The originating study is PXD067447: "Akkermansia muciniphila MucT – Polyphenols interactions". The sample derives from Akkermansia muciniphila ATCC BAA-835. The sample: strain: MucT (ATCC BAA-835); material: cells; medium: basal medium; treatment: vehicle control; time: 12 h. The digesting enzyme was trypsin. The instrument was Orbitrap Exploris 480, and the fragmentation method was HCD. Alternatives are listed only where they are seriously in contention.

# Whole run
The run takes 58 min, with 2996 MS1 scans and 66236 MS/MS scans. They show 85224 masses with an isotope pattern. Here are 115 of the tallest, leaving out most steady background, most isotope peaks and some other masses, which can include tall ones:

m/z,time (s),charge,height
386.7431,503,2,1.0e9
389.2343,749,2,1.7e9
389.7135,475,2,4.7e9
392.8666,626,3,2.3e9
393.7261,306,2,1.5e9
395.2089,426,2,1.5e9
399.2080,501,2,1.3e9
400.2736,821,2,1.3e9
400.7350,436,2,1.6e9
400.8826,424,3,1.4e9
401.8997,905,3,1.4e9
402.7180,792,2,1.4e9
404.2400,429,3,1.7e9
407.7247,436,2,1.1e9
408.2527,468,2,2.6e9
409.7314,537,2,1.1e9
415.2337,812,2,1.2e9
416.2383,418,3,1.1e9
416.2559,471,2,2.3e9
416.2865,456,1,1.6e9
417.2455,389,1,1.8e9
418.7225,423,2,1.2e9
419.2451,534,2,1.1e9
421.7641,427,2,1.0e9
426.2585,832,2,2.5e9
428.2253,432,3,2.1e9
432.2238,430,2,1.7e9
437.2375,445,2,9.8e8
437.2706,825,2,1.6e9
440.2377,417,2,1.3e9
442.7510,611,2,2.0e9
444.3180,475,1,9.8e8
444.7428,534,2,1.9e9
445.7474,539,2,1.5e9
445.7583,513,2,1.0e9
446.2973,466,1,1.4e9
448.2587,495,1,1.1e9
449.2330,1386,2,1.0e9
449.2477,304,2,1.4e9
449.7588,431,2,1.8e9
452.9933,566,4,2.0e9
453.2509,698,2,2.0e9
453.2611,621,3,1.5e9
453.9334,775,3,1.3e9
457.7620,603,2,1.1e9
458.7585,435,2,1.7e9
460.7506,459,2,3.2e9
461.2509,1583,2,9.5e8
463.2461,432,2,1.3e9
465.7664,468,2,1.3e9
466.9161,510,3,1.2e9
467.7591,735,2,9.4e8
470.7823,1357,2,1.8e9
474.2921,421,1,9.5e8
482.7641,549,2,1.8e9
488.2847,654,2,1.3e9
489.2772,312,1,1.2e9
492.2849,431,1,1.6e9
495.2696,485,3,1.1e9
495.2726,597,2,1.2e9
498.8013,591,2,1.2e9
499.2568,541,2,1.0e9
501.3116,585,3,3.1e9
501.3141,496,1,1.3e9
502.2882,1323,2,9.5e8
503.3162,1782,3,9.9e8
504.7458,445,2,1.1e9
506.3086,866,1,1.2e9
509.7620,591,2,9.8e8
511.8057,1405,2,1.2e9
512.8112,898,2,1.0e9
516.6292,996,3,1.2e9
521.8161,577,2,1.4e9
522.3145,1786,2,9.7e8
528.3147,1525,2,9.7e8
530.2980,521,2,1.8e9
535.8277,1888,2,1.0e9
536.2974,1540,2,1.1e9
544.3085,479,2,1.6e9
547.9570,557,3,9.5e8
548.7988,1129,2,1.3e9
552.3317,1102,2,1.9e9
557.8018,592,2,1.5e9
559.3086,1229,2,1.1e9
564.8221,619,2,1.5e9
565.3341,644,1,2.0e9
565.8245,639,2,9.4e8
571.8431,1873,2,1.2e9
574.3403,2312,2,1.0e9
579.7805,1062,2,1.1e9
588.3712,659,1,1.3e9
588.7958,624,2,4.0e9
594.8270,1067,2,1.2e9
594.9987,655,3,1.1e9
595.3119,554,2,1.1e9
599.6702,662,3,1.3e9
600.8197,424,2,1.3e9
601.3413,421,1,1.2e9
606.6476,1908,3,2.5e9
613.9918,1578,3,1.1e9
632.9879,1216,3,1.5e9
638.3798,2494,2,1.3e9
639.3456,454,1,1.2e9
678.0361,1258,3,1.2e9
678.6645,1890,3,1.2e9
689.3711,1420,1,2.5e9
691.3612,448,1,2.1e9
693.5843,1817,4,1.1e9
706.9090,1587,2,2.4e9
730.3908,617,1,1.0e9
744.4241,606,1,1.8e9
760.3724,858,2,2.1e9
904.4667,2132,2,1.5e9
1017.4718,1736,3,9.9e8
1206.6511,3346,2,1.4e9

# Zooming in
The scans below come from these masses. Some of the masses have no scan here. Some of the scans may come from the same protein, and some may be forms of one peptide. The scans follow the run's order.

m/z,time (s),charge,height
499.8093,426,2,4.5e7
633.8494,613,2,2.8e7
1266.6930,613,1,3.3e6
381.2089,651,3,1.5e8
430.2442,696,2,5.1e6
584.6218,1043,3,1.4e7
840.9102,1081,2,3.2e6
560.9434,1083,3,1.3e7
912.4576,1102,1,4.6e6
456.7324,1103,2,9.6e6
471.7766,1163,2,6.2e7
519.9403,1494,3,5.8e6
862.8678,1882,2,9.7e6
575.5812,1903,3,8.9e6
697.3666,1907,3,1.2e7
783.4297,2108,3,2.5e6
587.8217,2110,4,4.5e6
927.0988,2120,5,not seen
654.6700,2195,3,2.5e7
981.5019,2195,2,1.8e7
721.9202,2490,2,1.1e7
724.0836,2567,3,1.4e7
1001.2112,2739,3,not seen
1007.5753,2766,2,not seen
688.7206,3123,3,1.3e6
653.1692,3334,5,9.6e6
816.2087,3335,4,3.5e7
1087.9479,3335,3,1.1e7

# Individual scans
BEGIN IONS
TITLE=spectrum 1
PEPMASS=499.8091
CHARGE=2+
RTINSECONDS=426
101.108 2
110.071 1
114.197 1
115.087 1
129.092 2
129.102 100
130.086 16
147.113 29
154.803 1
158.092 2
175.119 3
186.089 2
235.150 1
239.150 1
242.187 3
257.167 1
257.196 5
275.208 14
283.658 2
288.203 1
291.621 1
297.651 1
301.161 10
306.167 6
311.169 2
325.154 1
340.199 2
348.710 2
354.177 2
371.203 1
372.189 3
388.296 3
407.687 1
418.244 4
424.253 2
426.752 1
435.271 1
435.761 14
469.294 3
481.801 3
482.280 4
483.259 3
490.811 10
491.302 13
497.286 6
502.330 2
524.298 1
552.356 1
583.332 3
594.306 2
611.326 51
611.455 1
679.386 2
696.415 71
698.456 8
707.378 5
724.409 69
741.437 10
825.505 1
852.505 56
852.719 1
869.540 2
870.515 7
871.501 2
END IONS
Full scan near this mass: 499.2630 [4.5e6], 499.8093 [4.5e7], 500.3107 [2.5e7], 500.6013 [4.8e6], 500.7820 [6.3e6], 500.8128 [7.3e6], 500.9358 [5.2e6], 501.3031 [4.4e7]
Candidates, best first: {"SGRPVNIKK": "high"}
Source protein: 3-deoxy-8-phosphooctulonate synthase (Amuc_0676, B2UPX8)
Peak identities: y1 at 147.11 | y2 at 275.21 | y3 at 388.30 | y4 at 502.33 | y6 at 698.46 | b3 at 301.16 | b5 at 497.29 | b6 at 611.33 | b6++ at 306.17 | b7 at 724.41 | b8 at 852.51 | b8++ at 426.75 | y1-H2O at 129.10 | y1-NH3 at 130.09 | y2-H2O at 257.20 | b6-NH3++ at 297.65 | b7-NH3 at 707.38 | b8-NH3++ at 418.24 | a6 at 583.33 | a7 at 696.42 | internal-IK at 242.19 | internal-PVN at 311.17 | internal-PVNI at 424.25 | immonium K at 101.11

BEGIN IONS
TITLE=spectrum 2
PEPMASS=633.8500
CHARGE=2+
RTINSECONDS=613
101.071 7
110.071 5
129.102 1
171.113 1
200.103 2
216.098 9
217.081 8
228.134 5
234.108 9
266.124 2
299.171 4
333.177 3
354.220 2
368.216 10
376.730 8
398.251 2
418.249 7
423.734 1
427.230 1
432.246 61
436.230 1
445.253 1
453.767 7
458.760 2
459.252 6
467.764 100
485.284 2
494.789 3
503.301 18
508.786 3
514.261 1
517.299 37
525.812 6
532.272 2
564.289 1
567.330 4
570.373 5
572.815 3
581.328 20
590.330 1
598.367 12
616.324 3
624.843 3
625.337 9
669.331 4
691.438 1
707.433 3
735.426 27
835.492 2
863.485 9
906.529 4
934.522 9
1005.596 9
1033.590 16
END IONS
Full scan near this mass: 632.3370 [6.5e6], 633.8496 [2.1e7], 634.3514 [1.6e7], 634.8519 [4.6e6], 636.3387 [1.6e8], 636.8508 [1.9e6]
Candidates, best first: {"RLQSIHQAVQS": "high"}
Source protein: 3-deoxy-8-phosphooctulonate synthase (Amuc_0676, B2UPX8)
Peak identities: y2 at 234.11 | y3 at 333.18 | y5 at 532.27 | y6 at 669.33 | b3 at 398.25 | b4 at 485.28 | b5 at 598.37 | b6 at 735.43 | b6++ at 368.22 | b7 at 863.49 | b7++ at 432.25 | b8 at 934.52 | b8++ at 467.76 | b9 at 1033.59 | b9++ at 517.30 | b10++ at 581.33 | y2-H2O at 216.10 | y2-NH3 at 217.08 | y5-H2O at 514.26 | b7-NH3++ at 423.73 | b8-H2O++ at 458.76 | b8-NH3++ at 459.25 | b9-NH3++ at 508.79 | b10-NH3++ at 572.82 | a5 at 570.37 | a6 at 707.43 | a7 at 835.49 | a8 at 906.53 | a9 at 1005.60 | precursor-H2O++ at 624.84 | precursor-NH3++ at 625.34 | internal-AV at 171.11 | internal-QA at 200.10 | internal-VQ at 228.13 | internal-HQ at 266.12 | internal-QAV at 299.17 | internal-QAVQ at 427.23 | internal-HQAV at 436.23 | immonium Q at 101.07 | immonium H at 110.07

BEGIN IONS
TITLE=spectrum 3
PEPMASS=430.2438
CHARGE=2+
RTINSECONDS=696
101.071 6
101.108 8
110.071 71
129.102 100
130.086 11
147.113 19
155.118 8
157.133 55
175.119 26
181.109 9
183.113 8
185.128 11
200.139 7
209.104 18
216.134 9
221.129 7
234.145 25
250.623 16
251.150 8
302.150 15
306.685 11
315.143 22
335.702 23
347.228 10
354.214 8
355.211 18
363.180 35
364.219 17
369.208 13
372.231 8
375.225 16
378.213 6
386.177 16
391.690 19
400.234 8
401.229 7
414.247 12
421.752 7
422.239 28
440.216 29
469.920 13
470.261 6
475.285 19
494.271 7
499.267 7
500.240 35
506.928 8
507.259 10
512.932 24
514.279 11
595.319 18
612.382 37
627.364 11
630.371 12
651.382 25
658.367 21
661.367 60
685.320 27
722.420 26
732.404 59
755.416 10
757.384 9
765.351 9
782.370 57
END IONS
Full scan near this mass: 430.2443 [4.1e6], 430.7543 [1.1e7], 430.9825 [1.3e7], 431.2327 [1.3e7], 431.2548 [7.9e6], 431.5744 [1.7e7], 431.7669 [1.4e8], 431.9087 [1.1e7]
Candidates, best first: {"HAISYIR": "fairly high"}
Source protein: GCN5-related N-acetyltransferase (Amuc_2172, B2UPV1)
Peak identities: y1 at 175.12 | y5 at 651.38 | y6 at 722.42 | b2 at 209.10 | a2 at 181.11 | immonium H at 110.07
Apparently also in the isolation window: ALEKRPFPPGQHGMR, 4+, precursor 430.98. Ions: b2 at 185.13 | y3 at 363.18 | y4 at 500.24 | y6 at 685.32 | y7 at 782.37

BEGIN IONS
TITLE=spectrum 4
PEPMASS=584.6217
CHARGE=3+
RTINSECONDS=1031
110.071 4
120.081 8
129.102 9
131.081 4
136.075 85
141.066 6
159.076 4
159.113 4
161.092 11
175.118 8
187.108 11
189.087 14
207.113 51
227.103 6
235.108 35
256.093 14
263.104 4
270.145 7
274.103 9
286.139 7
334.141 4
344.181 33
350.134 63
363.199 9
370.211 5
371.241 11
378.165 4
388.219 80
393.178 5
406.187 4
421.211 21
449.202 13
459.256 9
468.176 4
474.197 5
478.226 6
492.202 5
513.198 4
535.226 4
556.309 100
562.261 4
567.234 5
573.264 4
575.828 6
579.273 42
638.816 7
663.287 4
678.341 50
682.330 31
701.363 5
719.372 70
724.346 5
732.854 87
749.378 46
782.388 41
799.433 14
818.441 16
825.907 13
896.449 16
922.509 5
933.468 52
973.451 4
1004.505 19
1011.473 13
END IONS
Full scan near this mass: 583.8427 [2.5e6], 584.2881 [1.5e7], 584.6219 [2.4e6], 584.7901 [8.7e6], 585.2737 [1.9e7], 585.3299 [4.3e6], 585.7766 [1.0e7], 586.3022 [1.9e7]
Candidates, best first: {"TSVTSFRGPGVQEGC[+71.0371]R": "medium"}
Source protein: 3-deoxy-8-phosphooctulonate synthase (Amuc_0676, B2UPX8), if the peptide is right
Peak identities: y1 at 175.12 | y3 at 406.19 | y4 at 535.23 | y5 at 663.29 | y9 at 973.45 | y11++ at 638.82 | y12++ at 682.33 | y13++ at 732.85 | y14++ at 782.39 | y15++ at 825.91 | b2 at 189.09 | y9-H2O++ at 478.23 | y13-NH3++ at 724.35 | b3-H2O at 270.15 | a2 at 161.09 | immonium F at 120.08

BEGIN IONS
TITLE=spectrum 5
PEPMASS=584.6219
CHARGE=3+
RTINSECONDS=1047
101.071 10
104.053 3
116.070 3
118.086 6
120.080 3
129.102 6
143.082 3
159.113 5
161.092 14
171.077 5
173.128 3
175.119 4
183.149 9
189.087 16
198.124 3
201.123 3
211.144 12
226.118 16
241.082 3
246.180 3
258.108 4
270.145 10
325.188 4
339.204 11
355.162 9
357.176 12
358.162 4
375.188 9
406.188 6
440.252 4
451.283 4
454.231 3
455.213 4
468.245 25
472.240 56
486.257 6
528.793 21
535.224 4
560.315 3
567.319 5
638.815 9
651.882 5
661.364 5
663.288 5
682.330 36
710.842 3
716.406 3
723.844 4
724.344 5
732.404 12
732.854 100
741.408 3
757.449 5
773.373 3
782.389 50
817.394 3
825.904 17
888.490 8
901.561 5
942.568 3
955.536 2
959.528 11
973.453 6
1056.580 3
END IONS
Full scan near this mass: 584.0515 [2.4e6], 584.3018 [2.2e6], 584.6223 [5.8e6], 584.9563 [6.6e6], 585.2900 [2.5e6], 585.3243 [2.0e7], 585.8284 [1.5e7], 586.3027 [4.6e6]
Candidates, best first: {"TSVTSFRGPGVQEGC[+71.0371]R": "medium"}
Source protein: 3-deoxy-8-phosphooctulonate synthase (Amuc_0676, B2UPX8), if the peptide is right
Peak identities: y1 at 175.12 | y3 at 406.19 | y4 at 535.22 | y5 at 663.29 | y9 at 973.45 | y11++ at 638.82 | y12++ at 682.33 | y13++ at 732.85 | y14++ at 782.39 | y15++ at 825.90 | b2 at 189.09 | y13-H2O++ at 723.84 | y13-NH3++ at 724.34 | y15-NH3++ at 817.39 | b2-H2O at 171.08 | b3-H2O at 270.15 | a2 at 161.09 | internal-VT-CO at 173.13 | internal-VT at 201.12 | internal-QE at 258.11 | internal-VQE at 357.18 | internal-SVTS at 375.19 | immonium Q at 101.07 | immonium F at 120.08

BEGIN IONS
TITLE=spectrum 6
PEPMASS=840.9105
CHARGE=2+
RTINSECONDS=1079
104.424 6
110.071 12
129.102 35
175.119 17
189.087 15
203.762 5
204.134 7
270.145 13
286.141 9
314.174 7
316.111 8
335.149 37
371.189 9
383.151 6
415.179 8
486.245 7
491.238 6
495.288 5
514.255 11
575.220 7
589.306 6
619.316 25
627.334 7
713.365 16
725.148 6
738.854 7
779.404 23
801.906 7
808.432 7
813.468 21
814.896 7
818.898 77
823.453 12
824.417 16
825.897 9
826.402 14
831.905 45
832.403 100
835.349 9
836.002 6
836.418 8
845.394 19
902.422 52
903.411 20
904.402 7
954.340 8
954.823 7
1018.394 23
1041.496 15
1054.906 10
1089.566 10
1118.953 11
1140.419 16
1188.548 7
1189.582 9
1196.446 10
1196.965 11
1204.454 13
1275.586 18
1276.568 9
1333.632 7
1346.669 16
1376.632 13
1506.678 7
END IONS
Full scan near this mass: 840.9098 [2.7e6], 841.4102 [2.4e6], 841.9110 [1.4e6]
Candidates, best first: {"TSVTSFRGPGVQEGCR": "fairly high"}
Source protein: 3-deoxy-8-phosphooctulonate synthase (Amuc_0676, B2UPX8)
Peak identities: y1 at 175.12 | y3 at 335.15 | y8 at 845.39 | y9 at 902.42 | b2 at 189.09 | b7 at 779.40 | b8 at 836.42 | b11 at 1089.57 | b13 at 1346.67 | y5-NH3 at 575.22 | y10-NH3 at 1041.50 | y11-NH3 at 1188.55 | y12-NH3 at 1275.59 | y13-NH3 at 1376.63 | b3-H2O at 270.15 | b4-H2O at 371.19 | a8 at 808.43 | precursor-H2O++ at 831.91 | precursor-NH3++ at 832.40

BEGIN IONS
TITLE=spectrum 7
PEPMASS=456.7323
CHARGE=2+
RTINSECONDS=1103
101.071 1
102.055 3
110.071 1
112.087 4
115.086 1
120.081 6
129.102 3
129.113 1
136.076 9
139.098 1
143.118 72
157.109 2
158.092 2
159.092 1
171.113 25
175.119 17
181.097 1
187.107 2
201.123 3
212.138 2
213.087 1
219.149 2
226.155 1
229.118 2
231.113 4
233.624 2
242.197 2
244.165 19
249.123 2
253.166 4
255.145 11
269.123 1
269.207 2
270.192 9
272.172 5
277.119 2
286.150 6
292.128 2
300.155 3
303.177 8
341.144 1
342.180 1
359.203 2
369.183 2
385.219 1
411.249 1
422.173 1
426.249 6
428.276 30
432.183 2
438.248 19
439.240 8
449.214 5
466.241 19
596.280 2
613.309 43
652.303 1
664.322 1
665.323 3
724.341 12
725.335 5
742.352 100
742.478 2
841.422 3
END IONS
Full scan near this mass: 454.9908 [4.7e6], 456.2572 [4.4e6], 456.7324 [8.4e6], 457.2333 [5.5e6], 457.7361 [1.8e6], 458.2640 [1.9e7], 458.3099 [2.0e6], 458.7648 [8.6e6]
Candidates, best first: {"AVEFYQR": "high"}
Source protein: GCN5-related N-acetyltransferase (Amuc_2172, B2UPV1)
Peak identities: y1 at 175.12 | y2 at 303.18 | y3 at 466.24 | y4 at 613.31 | y5 at 742.35 | y6 at 841.42 | b2 at 171.11 | b3 at 300.16 | y1-H2O at 157.11 | y1-NH3 at 158.09 | y2-NH3 at 286.15 | y3-NH3 at 449.21 | y4-NH3 at 596.28 | y5-H2O at 724.34 | a2 at 143.12 | internal-VE-CO at 201.12 | internal-VE at 229.12 | internal-EF-CO at 249.12 | internal-EF at 277.12 | internal-YQ at 292.13 | immonium Q at 101.07 | immonium E at 102.06 | immonium R-NH3 at 112.09 | immonium F at 120.08 | immonium R at 129.11 | immonium Y at 136.08

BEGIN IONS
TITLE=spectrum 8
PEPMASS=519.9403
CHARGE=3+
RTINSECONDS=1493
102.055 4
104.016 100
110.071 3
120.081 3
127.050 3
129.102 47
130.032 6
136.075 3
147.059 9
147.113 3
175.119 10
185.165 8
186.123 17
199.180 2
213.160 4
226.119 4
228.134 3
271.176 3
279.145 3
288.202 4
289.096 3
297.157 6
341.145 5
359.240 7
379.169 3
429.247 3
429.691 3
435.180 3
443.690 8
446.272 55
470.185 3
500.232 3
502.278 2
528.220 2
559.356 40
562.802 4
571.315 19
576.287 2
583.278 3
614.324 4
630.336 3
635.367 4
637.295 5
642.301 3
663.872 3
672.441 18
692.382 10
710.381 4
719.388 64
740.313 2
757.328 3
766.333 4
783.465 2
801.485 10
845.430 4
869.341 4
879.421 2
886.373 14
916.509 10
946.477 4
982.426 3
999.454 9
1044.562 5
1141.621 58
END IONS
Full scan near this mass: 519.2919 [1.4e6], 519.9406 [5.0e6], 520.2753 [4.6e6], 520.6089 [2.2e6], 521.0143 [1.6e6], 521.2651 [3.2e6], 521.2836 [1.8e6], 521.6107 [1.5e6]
Candidates, best first: unidentified

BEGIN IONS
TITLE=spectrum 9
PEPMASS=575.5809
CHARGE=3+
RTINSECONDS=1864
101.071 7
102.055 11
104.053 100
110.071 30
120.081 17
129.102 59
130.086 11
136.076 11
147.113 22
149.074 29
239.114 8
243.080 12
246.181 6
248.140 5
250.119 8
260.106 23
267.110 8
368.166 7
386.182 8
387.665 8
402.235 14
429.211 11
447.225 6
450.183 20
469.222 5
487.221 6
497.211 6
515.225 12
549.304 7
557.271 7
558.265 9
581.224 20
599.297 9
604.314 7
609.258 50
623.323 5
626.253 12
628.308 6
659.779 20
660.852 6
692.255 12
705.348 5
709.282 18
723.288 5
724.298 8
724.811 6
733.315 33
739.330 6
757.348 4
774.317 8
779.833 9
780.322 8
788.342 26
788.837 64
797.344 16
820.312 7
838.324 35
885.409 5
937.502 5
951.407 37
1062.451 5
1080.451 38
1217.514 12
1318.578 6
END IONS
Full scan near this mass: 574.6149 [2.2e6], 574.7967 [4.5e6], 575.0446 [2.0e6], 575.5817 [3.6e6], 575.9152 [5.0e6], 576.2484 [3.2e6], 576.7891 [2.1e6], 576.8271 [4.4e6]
Candidates, best first: no peptide assigned

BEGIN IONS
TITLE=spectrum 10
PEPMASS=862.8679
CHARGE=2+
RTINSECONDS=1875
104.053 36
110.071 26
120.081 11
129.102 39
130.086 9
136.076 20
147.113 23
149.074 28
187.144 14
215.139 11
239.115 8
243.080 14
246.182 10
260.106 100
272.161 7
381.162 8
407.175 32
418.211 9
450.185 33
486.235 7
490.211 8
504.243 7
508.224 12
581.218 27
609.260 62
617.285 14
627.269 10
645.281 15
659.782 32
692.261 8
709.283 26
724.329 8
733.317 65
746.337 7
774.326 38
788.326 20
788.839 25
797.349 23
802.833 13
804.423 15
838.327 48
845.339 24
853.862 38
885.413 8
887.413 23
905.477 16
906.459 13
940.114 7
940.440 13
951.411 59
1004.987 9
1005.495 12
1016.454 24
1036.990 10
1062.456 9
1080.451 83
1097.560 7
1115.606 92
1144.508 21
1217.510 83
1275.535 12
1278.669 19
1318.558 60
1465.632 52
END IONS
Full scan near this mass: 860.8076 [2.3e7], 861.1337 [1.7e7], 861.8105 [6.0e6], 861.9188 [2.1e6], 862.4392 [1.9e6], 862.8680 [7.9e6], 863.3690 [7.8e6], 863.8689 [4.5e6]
Candidates, best first: no confident match

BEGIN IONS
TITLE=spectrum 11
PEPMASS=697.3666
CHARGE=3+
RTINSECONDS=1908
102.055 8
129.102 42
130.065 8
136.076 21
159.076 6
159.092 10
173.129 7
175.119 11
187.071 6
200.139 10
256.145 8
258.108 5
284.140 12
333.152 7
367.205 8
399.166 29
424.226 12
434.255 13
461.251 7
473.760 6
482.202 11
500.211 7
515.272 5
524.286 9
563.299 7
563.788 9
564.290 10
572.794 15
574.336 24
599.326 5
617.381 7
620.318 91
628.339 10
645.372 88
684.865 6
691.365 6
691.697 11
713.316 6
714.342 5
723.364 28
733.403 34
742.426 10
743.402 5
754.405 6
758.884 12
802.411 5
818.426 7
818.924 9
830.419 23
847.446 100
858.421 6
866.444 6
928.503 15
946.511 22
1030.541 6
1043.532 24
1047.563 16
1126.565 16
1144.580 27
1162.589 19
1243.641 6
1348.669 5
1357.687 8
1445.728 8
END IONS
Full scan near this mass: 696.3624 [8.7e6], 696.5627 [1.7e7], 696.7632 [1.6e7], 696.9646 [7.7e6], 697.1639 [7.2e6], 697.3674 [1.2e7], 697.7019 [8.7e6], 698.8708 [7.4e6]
Candidates, best first: {"KGQFLAPWDTVNIGEKMR": "high"}
Source protein: 3-deoxy-8-phosphooctulonate synthase (Amuc_0676, B2UPX8)
Peak identities: y1 at 175.12 | y3 at 434.26 | y4 at 563.30 | y5 at 620.32 | y6 at 733.40 | y6++ at 367.21 | y7 at 847.45 | y7++ at 424.23 | y8 at 946.51 | y8++ at 473.76 | y9 at 1047.56 | y9++ at 524.29 | y10 at 1162.59 | y11 at 1348.67 | y12 at 1445.73 | y12++ at 723.36 | y13++ at 758.88 | b4 at 461.25 | b5 at 574.34 | b6 at 645.37 | b7 at 742.43 | b8 at 928.50 | b9 at 1043.53 | b10 at 1144.58 | b10++ at 572.79 | b11 at 1243.64 | b12 at 1357.69 | y7-NH3 at 830.42 | y9-NH3 at 1030.54 | b10-H2O at 1126.57 | b10-H2O++ at 563.79 | a6 at 617.38 | precursor-H2O+++ at 691.37 | precursor-NH3+++ at 691.70 | internal-GE-CO at 159.08 | internal-GE at 187.07 | internal-PW-CO at 256.15 | internal-PW at 284.14 | internal-PWD at 399.17 | internal-PWDT at 500.21 | immonium E at 102.06 | immonium W at 159.09 | b10-H2O++ M+1 at 564.29

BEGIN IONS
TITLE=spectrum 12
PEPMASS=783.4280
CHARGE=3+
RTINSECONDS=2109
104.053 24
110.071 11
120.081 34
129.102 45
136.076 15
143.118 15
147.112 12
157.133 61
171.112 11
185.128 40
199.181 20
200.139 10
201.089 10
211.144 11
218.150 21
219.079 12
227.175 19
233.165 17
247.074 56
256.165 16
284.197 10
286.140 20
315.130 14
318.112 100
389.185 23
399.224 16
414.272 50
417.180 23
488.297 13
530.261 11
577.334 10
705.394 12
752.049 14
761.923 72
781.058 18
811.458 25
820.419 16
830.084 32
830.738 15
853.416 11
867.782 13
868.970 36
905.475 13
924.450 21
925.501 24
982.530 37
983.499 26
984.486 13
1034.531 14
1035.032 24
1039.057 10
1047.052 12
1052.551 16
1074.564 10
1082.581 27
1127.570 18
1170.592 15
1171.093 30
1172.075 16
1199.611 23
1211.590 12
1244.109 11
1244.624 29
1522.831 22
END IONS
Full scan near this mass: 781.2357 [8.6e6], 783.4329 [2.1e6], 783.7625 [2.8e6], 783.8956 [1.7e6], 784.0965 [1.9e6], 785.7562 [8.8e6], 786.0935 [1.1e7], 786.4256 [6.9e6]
Candidates, best first: {"AIAENLDVPLIFKASYDKANR": "high"}
Source protein: 3-deoxy-8-phosphooctulonate synthase (Amuc_0676, B2UPX8)
Peak identities: y4 at 488.30 | y7 at 853.42 | y8 at 924.45 | y9 at 1052.55 | y10 at 1199.61 | y13 at 1522.83 | y13++ at 761.92 | y14++ at 811.46 | y15++ at 868.97 | y16++ at 925.50 | y17++ at 982.53 | y18++ at 1047.05 | y19++ at 1082.58 | b2 at 185.13 | b3 at 256.17 | y9-H2O at 1034.53 | b9-H2O at 905.48 | a2 at 157.13 | internal-AEN at 315.13 | immonium F at 120.08 | immonium Y at 136.08
Apparently also in the isolation window: MDAVLLFSGQGAQKVGMGKDLYDQYPVAK, 4+, precursor 783.15. Ions: y1 at 147.11 | y2 at 218.15 | b2 at 247.07 | b3 at 318.11 | y4 at 414.27 | b4 at 417.18 | b5 at 530.26 | y5 at 577.33 | y6 at 705.39 | y7 at 820.42 | y10 at 1211.59

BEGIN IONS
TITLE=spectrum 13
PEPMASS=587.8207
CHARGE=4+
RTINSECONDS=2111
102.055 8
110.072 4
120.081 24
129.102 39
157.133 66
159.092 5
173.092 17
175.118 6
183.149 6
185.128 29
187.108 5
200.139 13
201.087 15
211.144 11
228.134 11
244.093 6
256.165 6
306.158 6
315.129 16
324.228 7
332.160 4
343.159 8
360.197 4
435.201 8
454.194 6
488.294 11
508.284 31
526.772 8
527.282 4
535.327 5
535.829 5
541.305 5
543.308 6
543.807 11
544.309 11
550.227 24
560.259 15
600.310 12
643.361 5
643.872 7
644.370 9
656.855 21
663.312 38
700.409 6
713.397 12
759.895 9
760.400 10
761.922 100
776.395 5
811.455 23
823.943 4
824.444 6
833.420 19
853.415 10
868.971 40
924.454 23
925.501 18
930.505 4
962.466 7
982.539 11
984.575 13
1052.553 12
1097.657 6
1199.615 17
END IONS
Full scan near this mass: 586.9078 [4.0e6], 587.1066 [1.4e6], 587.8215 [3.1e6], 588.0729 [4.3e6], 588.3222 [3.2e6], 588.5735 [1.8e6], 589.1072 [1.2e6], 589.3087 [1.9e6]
The same neutral mass as scan 12, in a different charge state and at about the same time. Shared peaks include that scan's y8, y9, y10, y13++, y14++, y15++, y16++ and y17++.
Candidates, best first: {"AIAENLDVPLIFKASYDKANR": "high"}
Source protein: 3-deoxy-8-phosphooctulonate synthase (Amuc_0676, B2UPX8)
Peak identities: y1 at 175.12 | y3 at 360.20 | y4 at 488.29 | y7 at 853.42 | y8 at 924.45 | y9 at 1052.55 | y9++ at 526.77 | y10 at 1199.62 | y10++ at 600.31 | y11++ at 656.86 | y12++ at 713.40 | y13++ at 761.92 | y13+++ at 508.28 | y14++ at 811.46 | y14+++ at 541.31 | y15++ at 868.97 | y16++ at 925.50 | y17++ at 982.54 | b2 at 185.13 | b3 at 256.17 | a2 at 157.13 | internal-AE-CO at 173.09 | internal-PL-CO at 183.15 | internal-KA at 200.14 | internal-AE at 201.09 | internal-PL at 211.14 | internal-NL at 228.13 | internal-EN at 244.09 | internal-AEN at 315.13 | internal-PLI at 324.23 | internal-NLD at 343.16 | immonium E at 102.06 | immonium F at 120.08
Apparently also in the isolation window: LKTKLDVEGILDEMR, 3+, precursor 587.33. Ions: y2 at 306.16 | y3 at 435.20 | y4 at 550.23 | y5 at 663.31 | y6 at 776.40 | y7 at 833.42 | y8 at 962.47 | b9 at 984.58 | b10 at 1097.66

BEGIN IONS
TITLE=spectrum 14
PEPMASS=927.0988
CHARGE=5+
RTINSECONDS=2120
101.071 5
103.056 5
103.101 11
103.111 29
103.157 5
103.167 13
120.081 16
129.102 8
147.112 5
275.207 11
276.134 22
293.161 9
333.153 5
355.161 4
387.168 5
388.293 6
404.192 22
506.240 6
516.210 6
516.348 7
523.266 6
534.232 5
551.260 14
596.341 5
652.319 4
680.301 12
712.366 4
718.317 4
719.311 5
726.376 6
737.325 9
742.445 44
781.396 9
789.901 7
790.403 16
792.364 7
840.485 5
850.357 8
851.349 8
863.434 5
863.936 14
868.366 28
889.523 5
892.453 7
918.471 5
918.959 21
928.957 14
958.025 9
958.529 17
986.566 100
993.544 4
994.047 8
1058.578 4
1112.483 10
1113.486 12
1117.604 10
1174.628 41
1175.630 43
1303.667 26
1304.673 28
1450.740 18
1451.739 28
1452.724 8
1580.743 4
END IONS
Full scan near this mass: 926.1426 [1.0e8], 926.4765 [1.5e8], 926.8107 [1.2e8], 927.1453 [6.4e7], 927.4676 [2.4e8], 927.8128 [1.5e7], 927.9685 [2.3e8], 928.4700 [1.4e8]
Candidates, best first: no peptide assigned
Several fragments fit a peptide of similar m/z: AGFQFEGMPFPEQLKK, 2+, precursor 927.46. Ions: y1 at 147.11 | y2 at 275.21 | b3 at 276.13 | y3 at 388.29 | b4 at 404.19 | y4 at 516.35 | b5 at 551.26 | b6 at 680.30 | b7 at 737.33 | y6 at 742.45 | b8 at 868.37 | y8 at 986.57 | b10 at 1112.48 | y9 at 1117.60 | y10 at 1174.63 | y11 at 1303.67 | y12 at 1450.74

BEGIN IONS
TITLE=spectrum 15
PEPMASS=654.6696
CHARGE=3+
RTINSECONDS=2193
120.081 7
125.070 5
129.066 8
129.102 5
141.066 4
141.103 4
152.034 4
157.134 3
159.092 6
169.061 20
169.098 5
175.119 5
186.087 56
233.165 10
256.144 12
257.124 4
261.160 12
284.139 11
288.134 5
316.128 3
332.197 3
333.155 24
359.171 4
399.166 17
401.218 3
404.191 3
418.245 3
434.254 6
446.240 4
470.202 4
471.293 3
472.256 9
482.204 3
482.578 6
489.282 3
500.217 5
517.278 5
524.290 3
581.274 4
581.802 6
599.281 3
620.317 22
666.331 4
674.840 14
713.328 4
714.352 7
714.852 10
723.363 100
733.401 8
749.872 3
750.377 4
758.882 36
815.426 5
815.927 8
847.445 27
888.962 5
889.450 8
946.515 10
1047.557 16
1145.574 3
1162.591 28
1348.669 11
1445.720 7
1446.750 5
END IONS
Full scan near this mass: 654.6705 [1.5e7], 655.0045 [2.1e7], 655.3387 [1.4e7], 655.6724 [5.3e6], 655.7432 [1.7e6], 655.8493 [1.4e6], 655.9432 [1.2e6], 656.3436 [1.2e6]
Against scan 11, the neutral mass is about 128.09 Da lighter. Shared peaks include scan 11's y8, y9, y9++, y10, y11, y12, y12++ and y13++. Shifted by that mass: scan 11's b4 to 333.16 (b3 here), b5 to 446.24 (b4 here), b6 to 517.28 (b5 here).
Candidates, best first: {"GQFLAPWDTVNIGEKMR": "high"}
Source protein: 3-deoxy-8-phosphooctulonate synthase (Amuc_0676, B2UPX8)
Peak identities: y1 at 175.12 | y3 at 434.25 | y5 at 620.32 | y6 at 733.40 | y7 at 847.45 | y8 at 946.52 | y9 at 1047.56 | y9++ at 524.29 | y10 at 1162.59 | y10++ at 581.80 | y11 at 1348.67 | y11++ at 674.84 | y12 at 1445.72 | y12++ at 723.36 | y13++ at 758.88 | y14++ at 815.43 | y15++ at 888.96 | b2 at 186.09 | b3 at 333.16 | b4 at 446.24 | b5 at 517.28 | y10-NH3 at 1145.57 | y11-NH3++ at 666.33 | y12-H2O++ at 714.35 | y12-NH3++ at 714.85 | y13-H2O++ at 749.87 | y13-NH3++ at 750.38 | b2-NH3 at 169.06 | b3-NH3 at 316.13 | a4 at 418.25 | a5 at 489.28 | internal-AP-CO at 141.10 | internal-AP at 169.10 | internal-FL-CO at 233.17 | internal-PW-CO at 256.14 | internal-FL at 261.16 | internal-PW at 284.14 | internal-FLA at 332.20 | internal-PWD at 399.17 | internal-APWD at 470.20 | internal-PWDT at 500.22 | internal-PWDTV at 599.28 | internal-PWDTVN at 713.33 | immonium F at 120.08 | immonium W at 159.09 | y14++ M+1 at 815.93

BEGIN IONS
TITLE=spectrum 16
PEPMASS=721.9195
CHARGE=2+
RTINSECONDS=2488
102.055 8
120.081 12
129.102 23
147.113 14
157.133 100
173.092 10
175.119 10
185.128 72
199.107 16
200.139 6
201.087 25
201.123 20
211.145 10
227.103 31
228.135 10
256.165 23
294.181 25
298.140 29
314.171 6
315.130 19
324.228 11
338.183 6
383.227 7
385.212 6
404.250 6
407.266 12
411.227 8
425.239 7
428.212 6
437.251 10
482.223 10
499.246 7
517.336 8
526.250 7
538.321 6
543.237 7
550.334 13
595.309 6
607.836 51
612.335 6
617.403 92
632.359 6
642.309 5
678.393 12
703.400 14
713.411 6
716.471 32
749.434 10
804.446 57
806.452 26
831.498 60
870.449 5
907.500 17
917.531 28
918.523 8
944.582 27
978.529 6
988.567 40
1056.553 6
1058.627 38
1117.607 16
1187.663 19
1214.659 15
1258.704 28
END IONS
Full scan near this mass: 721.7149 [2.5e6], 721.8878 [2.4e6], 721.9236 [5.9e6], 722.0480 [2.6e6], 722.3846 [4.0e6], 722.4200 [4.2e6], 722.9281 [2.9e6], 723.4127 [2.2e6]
Relative to scan 13, the neutral mass is about 905.43 Da lighter. Shared peaks include that scan's b2 and b3. Moved by the same mass: that scan's y10 to 294.18 (y2 here).
Candidates, best first: {"AIAENLDVPLIFK": "high"}
Source protein: 3-deoxy-8-phosphooctulonate synthase (Amuc_0676, B2UPX8)
Peak identities: y1 at 147.11 | y2 at 294.18 | y3 at 407.27 | y5 at 617.40 | y6 at 716.47 | y7 at 831.50 | y8 at 944.58 | y9 at 1058.63 | y10 at 1187.66 | y11 at 1258.70 | b2 at 185.13 | b3 at 256.17 | b4 at 385.21 | b5 at 499.25 | b6 at 612.34 | y1-H2O at 129.10 | b5-NH3 at 482.22 | b6-NH3 at 595.31 | a2 at 157.13 | internal-AE-CO at 173.09 | internal-NL-CO at 200.14 | internal-AE at 201.09 | internal-PL at 211.15 | internal-NL at 228.14 | internal-IAE at 314.17 | internal-AEN at 315.13 | internal-PLI at 324.23 | internal-LDVP at 425.24 | internal-IAEN at 428.21 | immonium E at 102.06 | immonium F at 120.08
Apparently also in the isolation window: DLPEAITADISGLK, 2+, precursor 721.89. Ions: y4 at 404.25 | y5 at 517.34 | b5 at 526.25 | y6 at 632.36 | y7 at 703.40 | y8 at 804.45 | y9 at 917.53 | y10 at 988.57 | y11 at 1117.61 | y12 at 1214.66

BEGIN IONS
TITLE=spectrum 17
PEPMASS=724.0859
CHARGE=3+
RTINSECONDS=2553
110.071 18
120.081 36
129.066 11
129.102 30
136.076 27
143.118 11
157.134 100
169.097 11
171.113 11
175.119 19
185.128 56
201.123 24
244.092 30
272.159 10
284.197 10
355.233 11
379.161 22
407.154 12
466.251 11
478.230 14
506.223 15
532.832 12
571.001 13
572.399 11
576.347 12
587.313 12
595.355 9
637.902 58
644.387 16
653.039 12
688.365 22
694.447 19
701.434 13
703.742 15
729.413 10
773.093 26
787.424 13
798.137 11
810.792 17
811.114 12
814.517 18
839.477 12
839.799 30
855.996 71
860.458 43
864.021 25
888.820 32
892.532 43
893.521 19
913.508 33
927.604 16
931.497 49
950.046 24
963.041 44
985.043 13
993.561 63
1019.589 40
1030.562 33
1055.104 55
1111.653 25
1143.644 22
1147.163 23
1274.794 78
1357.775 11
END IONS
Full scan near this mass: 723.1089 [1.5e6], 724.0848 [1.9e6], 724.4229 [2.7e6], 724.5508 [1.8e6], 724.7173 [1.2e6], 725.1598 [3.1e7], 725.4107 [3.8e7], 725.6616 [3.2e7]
Candidates, best first: {"ALSDGPNQIPLHLLEGVLKR": "high"}
Source protein: 3-deoxy-8-phosphooctulonate synthase (Amuc_0676, B2UPX8)
Peak identities: y1 at 175.12 | y6 at 701.43 | y7 at 814.52 | y8 at 927.60 | y9++ at 532.83 | y11 at 1274.79 | y11++ at 637.90 | y12++ at 694.45 | y15++ at 864.02 | y16++ at 892.53 | y17++ at 950.05 | y18++ at 993.56 | b2 at 185.13 | b3 at 272.16 | y18-NH3++ at 985.04 | a2 at 157.13 | immonium H at 110.07

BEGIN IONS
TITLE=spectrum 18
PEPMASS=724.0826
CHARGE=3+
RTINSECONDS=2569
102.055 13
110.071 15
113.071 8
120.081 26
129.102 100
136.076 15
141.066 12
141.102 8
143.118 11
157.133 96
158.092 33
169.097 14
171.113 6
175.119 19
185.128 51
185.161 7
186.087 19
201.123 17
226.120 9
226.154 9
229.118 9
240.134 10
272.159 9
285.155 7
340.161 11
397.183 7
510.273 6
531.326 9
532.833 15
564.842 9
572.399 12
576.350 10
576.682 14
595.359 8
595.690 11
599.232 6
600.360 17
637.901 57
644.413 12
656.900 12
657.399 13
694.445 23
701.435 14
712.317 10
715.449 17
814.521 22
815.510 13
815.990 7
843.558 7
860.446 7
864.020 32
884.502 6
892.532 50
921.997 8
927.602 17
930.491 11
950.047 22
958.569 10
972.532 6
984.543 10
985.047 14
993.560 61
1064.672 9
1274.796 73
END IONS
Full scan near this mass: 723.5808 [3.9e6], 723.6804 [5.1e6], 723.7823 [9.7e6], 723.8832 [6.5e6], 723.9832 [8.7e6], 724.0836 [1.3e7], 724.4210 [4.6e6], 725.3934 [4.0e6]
Same precursor as scan 17 and at about the same time. The peaks in common include that scan's y9++, y11, y11++, y12++, y15++, y16++, y17++ and y18++.
Candidates, best first: {"ALSDGPNQIPLHLLEGVLKR": "high"}
Source protein: 3-deoxy-8-phosphooctulonate synthase (Amuc_0676, B2UPX8)
Peak identities: y1 at 175.12 | y6 at 701.44 | y7 at 814.52 | y8 at 927.60 | y9 at 1064.67 | y9++ at 532.83 | y11 at 1274.80 | y11++ at 637.90 | y12++ at 694.45 | y15++ at 864.02 | y16++ at 892.53 | y17++ at 950.05 | y18++ at 993.56 | b2 at 185.13 | b3 at 272.16 | y1-NH3 at 158.09 | y18-H2O++ at 984.54 | y18-NH3++ at 985.05 | a2 at 157.13 | internal-LS at 201.12 | internal-PNQ at 340.16 | internal-GPNQ at 397.18 | immonium E at 102.06 | immonium H at 110.07

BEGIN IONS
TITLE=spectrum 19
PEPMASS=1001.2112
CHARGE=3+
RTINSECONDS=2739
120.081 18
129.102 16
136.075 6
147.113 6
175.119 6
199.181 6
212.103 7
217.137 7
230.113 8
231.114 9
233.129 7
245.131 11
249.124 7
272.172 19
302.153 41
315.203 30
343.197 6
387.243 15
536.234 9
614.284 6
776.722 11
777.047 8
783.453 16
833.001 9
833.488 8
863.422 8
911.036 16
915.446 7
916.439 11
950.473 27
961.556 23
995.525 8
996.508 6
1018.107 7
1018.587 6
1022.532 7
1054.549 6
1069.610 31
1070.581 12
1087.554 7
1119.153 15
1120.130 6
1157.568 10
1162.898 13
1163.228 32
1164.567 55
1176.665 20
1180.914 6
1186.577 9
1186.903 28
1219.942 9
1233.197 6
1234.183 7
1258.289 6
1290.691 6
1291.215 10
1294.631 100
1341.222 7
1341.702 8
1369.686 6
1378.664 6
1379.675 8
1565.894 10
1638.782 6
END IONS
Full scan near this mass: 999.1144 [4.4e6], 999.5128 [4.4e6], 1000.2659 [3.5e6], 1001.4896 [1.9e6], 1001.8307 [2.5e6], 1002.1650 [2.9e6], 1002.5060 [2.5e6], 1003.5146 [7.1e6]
Candidates, best first: no peptide assigned

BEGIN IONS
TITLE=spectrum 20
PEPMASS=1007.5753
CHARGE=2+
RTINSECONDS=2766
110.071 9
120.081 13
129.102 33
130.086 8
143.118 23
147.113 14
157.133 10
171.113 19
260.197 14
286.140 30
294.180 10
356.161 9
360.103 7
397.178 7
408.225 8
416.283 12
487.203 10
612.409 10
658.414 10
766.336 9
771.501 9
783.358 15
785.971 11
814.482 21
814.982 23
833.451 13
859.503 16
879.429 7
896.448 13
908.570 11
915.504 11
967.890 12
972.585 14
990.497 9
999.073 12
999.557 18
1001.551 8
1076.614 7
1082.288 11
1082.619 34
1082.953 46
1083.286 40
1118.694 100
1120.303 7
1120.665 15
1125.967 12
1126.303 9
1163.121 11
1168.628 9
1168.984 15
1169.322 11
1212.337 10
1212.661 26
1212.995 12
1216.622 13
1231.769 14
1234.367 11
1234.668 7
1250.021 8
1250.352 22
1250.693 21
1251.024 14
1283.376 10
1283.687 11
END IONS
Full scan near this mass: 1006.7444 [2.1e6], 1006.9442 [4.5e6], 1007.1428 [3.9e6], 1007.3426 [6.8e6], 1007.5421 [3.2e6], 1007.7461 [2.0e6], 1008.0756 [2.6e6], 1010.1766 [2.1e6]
Relative to scan 18, the neutral mass is about 156.09 Da lighter. Moved by the same mass, divided by the ion's charge: that scan's y8 to 771.50 (y7 here), y9 to 908.57 (y8 here), y11 to 1118.69 (y10 here), y15++ to 785.97 (y14++ here), y16++ to 814.48 (y15++ here).
Candidates, best first: {"ALSDGPNQIPLHLLEGVLK": "high"}
Source protein: 3-deoxy-8-phosphooctulonate synthase (Amuc_0676, B2UPX8)
Peak identities: y1 at 147.11 | y2 at 260.20 | y4 at 416.28 | y6 at 658.41 | y7 at 771.50 | y8 at 908.57 | y10 at 1118.69 | y11 at 1231.77 | y14++ at 785.97 | y15++ at 814.48 | y17++ at 915.50 | b8 at 783.36 | b9 at 896.45 | y1-H2O at 129.10 | y1-NH3 at 130.09 | b8-NH3 at 766.34 | b9-NH3 at 879.43 | a2 at 157.13 | precursor-NH3++ at 999.07 | internal-EGV at 286.14 | immonium H at 110.07 | y15++ M+1 at 814.98

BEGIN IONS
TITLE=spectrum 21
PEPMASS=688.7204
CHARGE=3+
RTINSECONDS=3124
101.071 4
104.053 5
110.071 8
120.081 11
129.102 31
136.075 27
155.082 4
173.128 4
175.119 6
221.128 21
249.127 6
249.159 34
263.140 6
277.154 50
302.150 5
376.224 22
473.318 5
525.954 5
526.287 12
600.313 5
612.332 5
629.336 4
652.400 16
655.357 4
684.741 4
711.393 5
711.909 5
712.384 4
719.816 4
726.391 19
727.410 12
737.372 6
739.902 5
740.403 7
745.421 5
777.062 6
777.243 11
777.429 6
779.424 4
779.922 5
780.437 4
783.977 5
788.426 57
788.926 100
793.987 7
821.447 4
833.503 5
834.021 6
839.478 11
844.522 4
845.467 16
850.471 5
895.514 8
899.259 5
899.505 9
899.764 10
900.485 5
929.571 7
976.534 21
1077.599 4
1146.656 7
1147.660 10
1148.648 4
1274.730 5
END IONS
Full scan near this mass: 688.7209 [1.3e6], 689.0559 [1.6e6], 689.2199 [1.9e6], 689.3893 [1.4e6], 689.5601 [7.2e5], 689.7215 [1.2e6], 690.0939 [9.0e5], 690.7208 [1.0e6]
Candidates, best first: {"IYVLPGFQGLHIGSFLFR": "high"}
Source protein: GCN5-related N-acetyltransferase (Amuc_2172, B2UPV1)
Peak identities: y1 at 175.12 | y6 at 726.39 | y7 at 839.48 | y8 at 976.53 | y10 at 1146.66 | y12++ at 711.39 | y13++ at 739.90 | y14++ at 788.43 | b2 at 277.15 | b3 at 376.22 | y11-NH3++ at 629.34 | y14-H2O++ at 779.42 | y14-NH3++ at 779.92 | b8-H2O at 900.49 | a2 at 249.16 | internal-PG at 155.08 | internal-YV at 263.14 | internal-PGF at 302.15 | internal-PGFQGL at 600.31 | immonium Q at 101.07 | immonium H at 110.07 | immonium F at 120.08 | immonium Y at 136.08 | y13++ M+1 at 740.40 | y14++ M+1 at 788.93 | y10 M+1 at 1147.66

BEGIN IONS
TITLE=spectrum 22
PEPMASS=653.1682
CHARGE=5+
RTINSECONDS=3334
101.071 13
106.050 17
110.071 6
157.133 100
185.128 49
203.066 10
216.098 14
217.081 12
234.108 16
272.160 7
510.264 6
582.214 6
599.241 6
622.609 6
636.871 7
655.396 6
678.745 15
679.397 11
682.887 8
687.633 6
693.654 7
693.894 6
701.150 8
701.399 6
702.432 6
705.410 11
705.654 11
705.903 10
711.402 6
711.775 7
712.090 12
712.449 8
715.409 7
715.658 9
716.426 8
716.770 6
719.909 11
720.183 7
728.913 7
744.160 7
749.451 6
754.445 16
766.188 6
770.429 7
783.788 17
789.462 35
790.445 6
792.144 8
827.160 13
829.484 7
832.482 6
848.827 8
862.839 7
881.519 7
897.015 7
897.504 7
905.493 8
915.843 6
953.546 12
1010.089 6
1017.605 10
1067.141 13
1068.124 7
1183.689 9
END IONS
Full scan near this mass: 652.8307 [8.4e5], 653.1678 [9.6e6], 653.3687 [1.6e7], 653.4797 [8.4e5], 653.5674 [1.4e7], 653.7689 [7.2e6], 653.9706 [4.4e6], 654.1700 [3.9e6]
Compared with scan 17, this peptide measures about 1091.57 Da heavier. Recurring here: that scan's b2 and b3. Moved by the same mass, divided by the ion's charge: that scan's y11++ to 1183.69 (y21++ here).
Candidates, best first: {"ALSDGPNQIPLHLLEGVLKRLQSIHQAVQS": "fairly high"}
Source protein: 3-deoxy-8-phosphooctulonate synthase (Amuc_0676, B2UPX8)
Peak identities: y1 at 106.05 | y2 at 234.11 | y13++ at 754.45 | y15++ at 832.48 | y17++ at 953.55 | y18++ at 1010.09 | y21++ at 1183.69 | y21+++ at 789.46 | y22+++ at 827.16 | b2 at 185.13 | b3 at 272.16 | y2-H2O at 216.10 | y2-NH3 at 217.08 | a2 at 157.13 | internal-SD at 203.07 | immonium Q at 101.07 | immonium H at 110.07

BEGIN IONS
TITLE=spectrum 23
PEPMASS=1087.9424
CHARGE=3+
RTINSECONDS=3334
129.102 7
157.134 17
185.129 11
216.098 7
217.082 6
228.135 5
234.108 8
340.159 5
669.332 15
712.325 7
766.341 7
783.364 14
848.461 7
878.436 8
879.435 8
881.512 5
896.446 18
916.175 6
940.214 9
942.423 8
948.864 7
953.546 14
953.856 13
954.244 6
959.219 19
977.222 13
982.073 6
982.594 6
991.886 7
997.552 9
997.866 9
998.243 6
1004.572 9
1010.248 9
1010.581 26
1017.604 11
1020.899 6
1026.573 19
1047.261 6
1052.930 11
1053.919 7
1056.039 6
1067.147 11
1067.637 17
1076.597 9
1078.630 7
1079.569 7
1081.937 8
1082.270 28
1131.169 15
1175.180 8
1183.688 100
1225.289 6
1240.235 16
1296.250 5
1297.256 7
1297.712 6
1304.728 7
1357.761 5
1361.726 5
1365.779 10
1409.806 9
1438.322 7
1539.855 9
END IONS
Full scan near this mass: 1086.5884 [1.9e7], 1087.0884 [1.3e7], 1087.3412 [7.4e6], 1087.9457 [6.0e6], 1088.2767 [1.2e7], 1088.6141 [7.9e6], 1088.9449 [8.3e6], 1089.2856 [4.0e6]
Same neutral mass as scan 22, in a different charge state and at about the same time. Shared peaks include that scan's b2, y2, y17++ and y21++.
Candidates, best first: {"ALSDGPNQIPLHLLEGVLKRLQSIHQAVQS": "fairly high"}
Source protein: 3-deoxy-8-phosphooctulonate synthase (Amuc_0676, B2UPX8)
Peak identities: y2 at 234.11 | y6 at 669.33 | y17++ at 953.55 | y19++ at 1078.63 | y21++ at 1183.69 | y22++ at 1240.24 | y25++ at 1409.81 | y26++ at 1438.32 | y27+++ at 997.55 | y28+++ at 1026.57 | b2 at 185.13 | b8 at 783.36 | b9 at 896.45 | b24++ at 1297.26 | b25++ at 1365.78 | y2-H2O at 216.10 | y2-NH3 at 217.08 | y21-NH3++ at 1175.18 | b8-NH3 at 766.34 | b9-H2O at 878.44 | b9-NH3 at 879.44 | a2 at 157.13 | precursor-H2O+++ at 1081.94 | precursor-NH3+++ at 1082.27 | internal-VQ at 228.14 | internal-PNQ at 340.16

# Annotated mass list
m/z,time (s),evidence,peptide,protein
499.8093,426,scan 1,SGRPVNIKK,3-deoxy-8-phosphooctulonate synthase (B2UPX8)
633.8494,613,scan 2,RLQSIHQAVQS,3-deoxy-8-phosphooctulonate synthase (B2UPX8)
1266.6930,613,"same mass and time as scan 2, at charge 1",RLQSIHQAVQS,3-deoxy-8-phosphooctulonate synthase (B2UPX8)
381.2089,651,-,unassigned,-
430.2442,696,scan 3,HAISYIR,GCN5-related N-acetyltransferase (B2UPV1)
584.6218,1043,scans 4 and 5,TSVTSFRGPGVQEGC[+71.0371]R (uncertain),"3-deoxy-8-phosphooctulonate synthase (B2UPX8), if the peptide is right"
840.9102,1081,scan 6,TSVTSFRGPGVQEGCR,3-deoxy-8-phosphooctulonate synthase (B2UPX8)
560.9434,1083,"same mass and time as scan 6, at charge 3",TSVTSFRGPGVQEGCR,3-deoxy-8-phosphooctulonate synthase (B2UPX8)
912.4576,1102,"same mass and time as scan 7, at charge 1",AVEFYQR,GCN5-related N-acetyltransferase (B2UPV1)
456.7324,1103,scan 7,AVEFYQR,GCN5-related N-acetyltransferase (B2UPV1)
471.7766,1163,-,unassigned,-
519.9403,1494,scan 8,unassigned,-
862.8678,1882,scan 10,unassigned,-
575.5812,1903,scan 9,unassigned,-
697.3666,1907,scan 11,KGQFLAPWDTVNIGEKMR,3-deoxy-8-phosphooctulonate synthase (B2UPX8)
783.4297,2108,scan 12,AIAENLDVPLIFKASYDKANR,3-deoxy-8-phosphooctulonate synthase (B2UPX8)
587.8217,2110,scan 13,AIAENLDVPLIFKASYDKANR,3-deoxy-8-phosphooctulonate synthase (B2UPX8)
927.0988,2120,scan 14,unassigned,-
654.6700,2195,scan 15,GQFLAPWDTVNIGEKMR,3-deoxy-8-phosphooctulonate synthase (B2UPX8)
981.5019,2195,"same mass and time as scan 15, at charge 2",GQFLAPWDTVNIGEKMR,3-deoxy-8-phosphooctulonate synthase (B2UPX8)
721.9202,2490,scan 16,AIAENLDVPLIFK,3-deoxy-8-phosphooctulonate synthase (B2UPX8)
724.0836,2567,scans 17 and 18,ALSDGPNQIPLHLLEGVLKR,3-deoxy-8-phosphooctulonate synthase (B2UPX8)
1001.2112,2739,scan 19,unassigned,-
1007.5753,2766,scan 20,ALSDGPNQIPLHLLEGVLK,3-deoxy-8-phosphooctulonate synthase (B2UPX8)
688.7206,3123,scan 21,IYVLPGFQGLHIGSFLFR,GCN5-related N-acetyltransferase (B2UPV1)
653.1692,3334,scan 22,ALSDGPNQIPLHLLEGVLKRLQSIHQAVQS,3-deoxy-8-phosphooctulonate synthase (B2UPX8)
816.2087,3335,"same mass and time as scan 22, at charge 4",ALSDGPNQIPLHLLEGVLKRLQSIHQAVQS,3-deoxy-8-phosphooctulonate synthase (B2UPX8)
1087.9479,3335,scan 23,ALSDGPNQIPLHLLEGVLKRLQSIHQAVQS,3-deoxy-8-phosphooctulonate synthase (B2UPX8)

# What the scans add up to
- Scans 1, 2, 6, 11, 12, 13, 15, 16, 17, 18, 20, 22 and 23: 10 peptides of 3-deoxy-8-phosphooctulonate synthase (Amuc_0676, B2UPX8). These scans cover residues 39-75, 127-152 and 242-271 of its 271 residues. Scans 4 and 5 may belong here too.
- Scans 3, 7 and 21: 3 peptides of GCN5-related N-acetyltransferase (Amuc_2172, B2UPV1). These scans cover residues 87-111 and 131-137 of its 166 residues.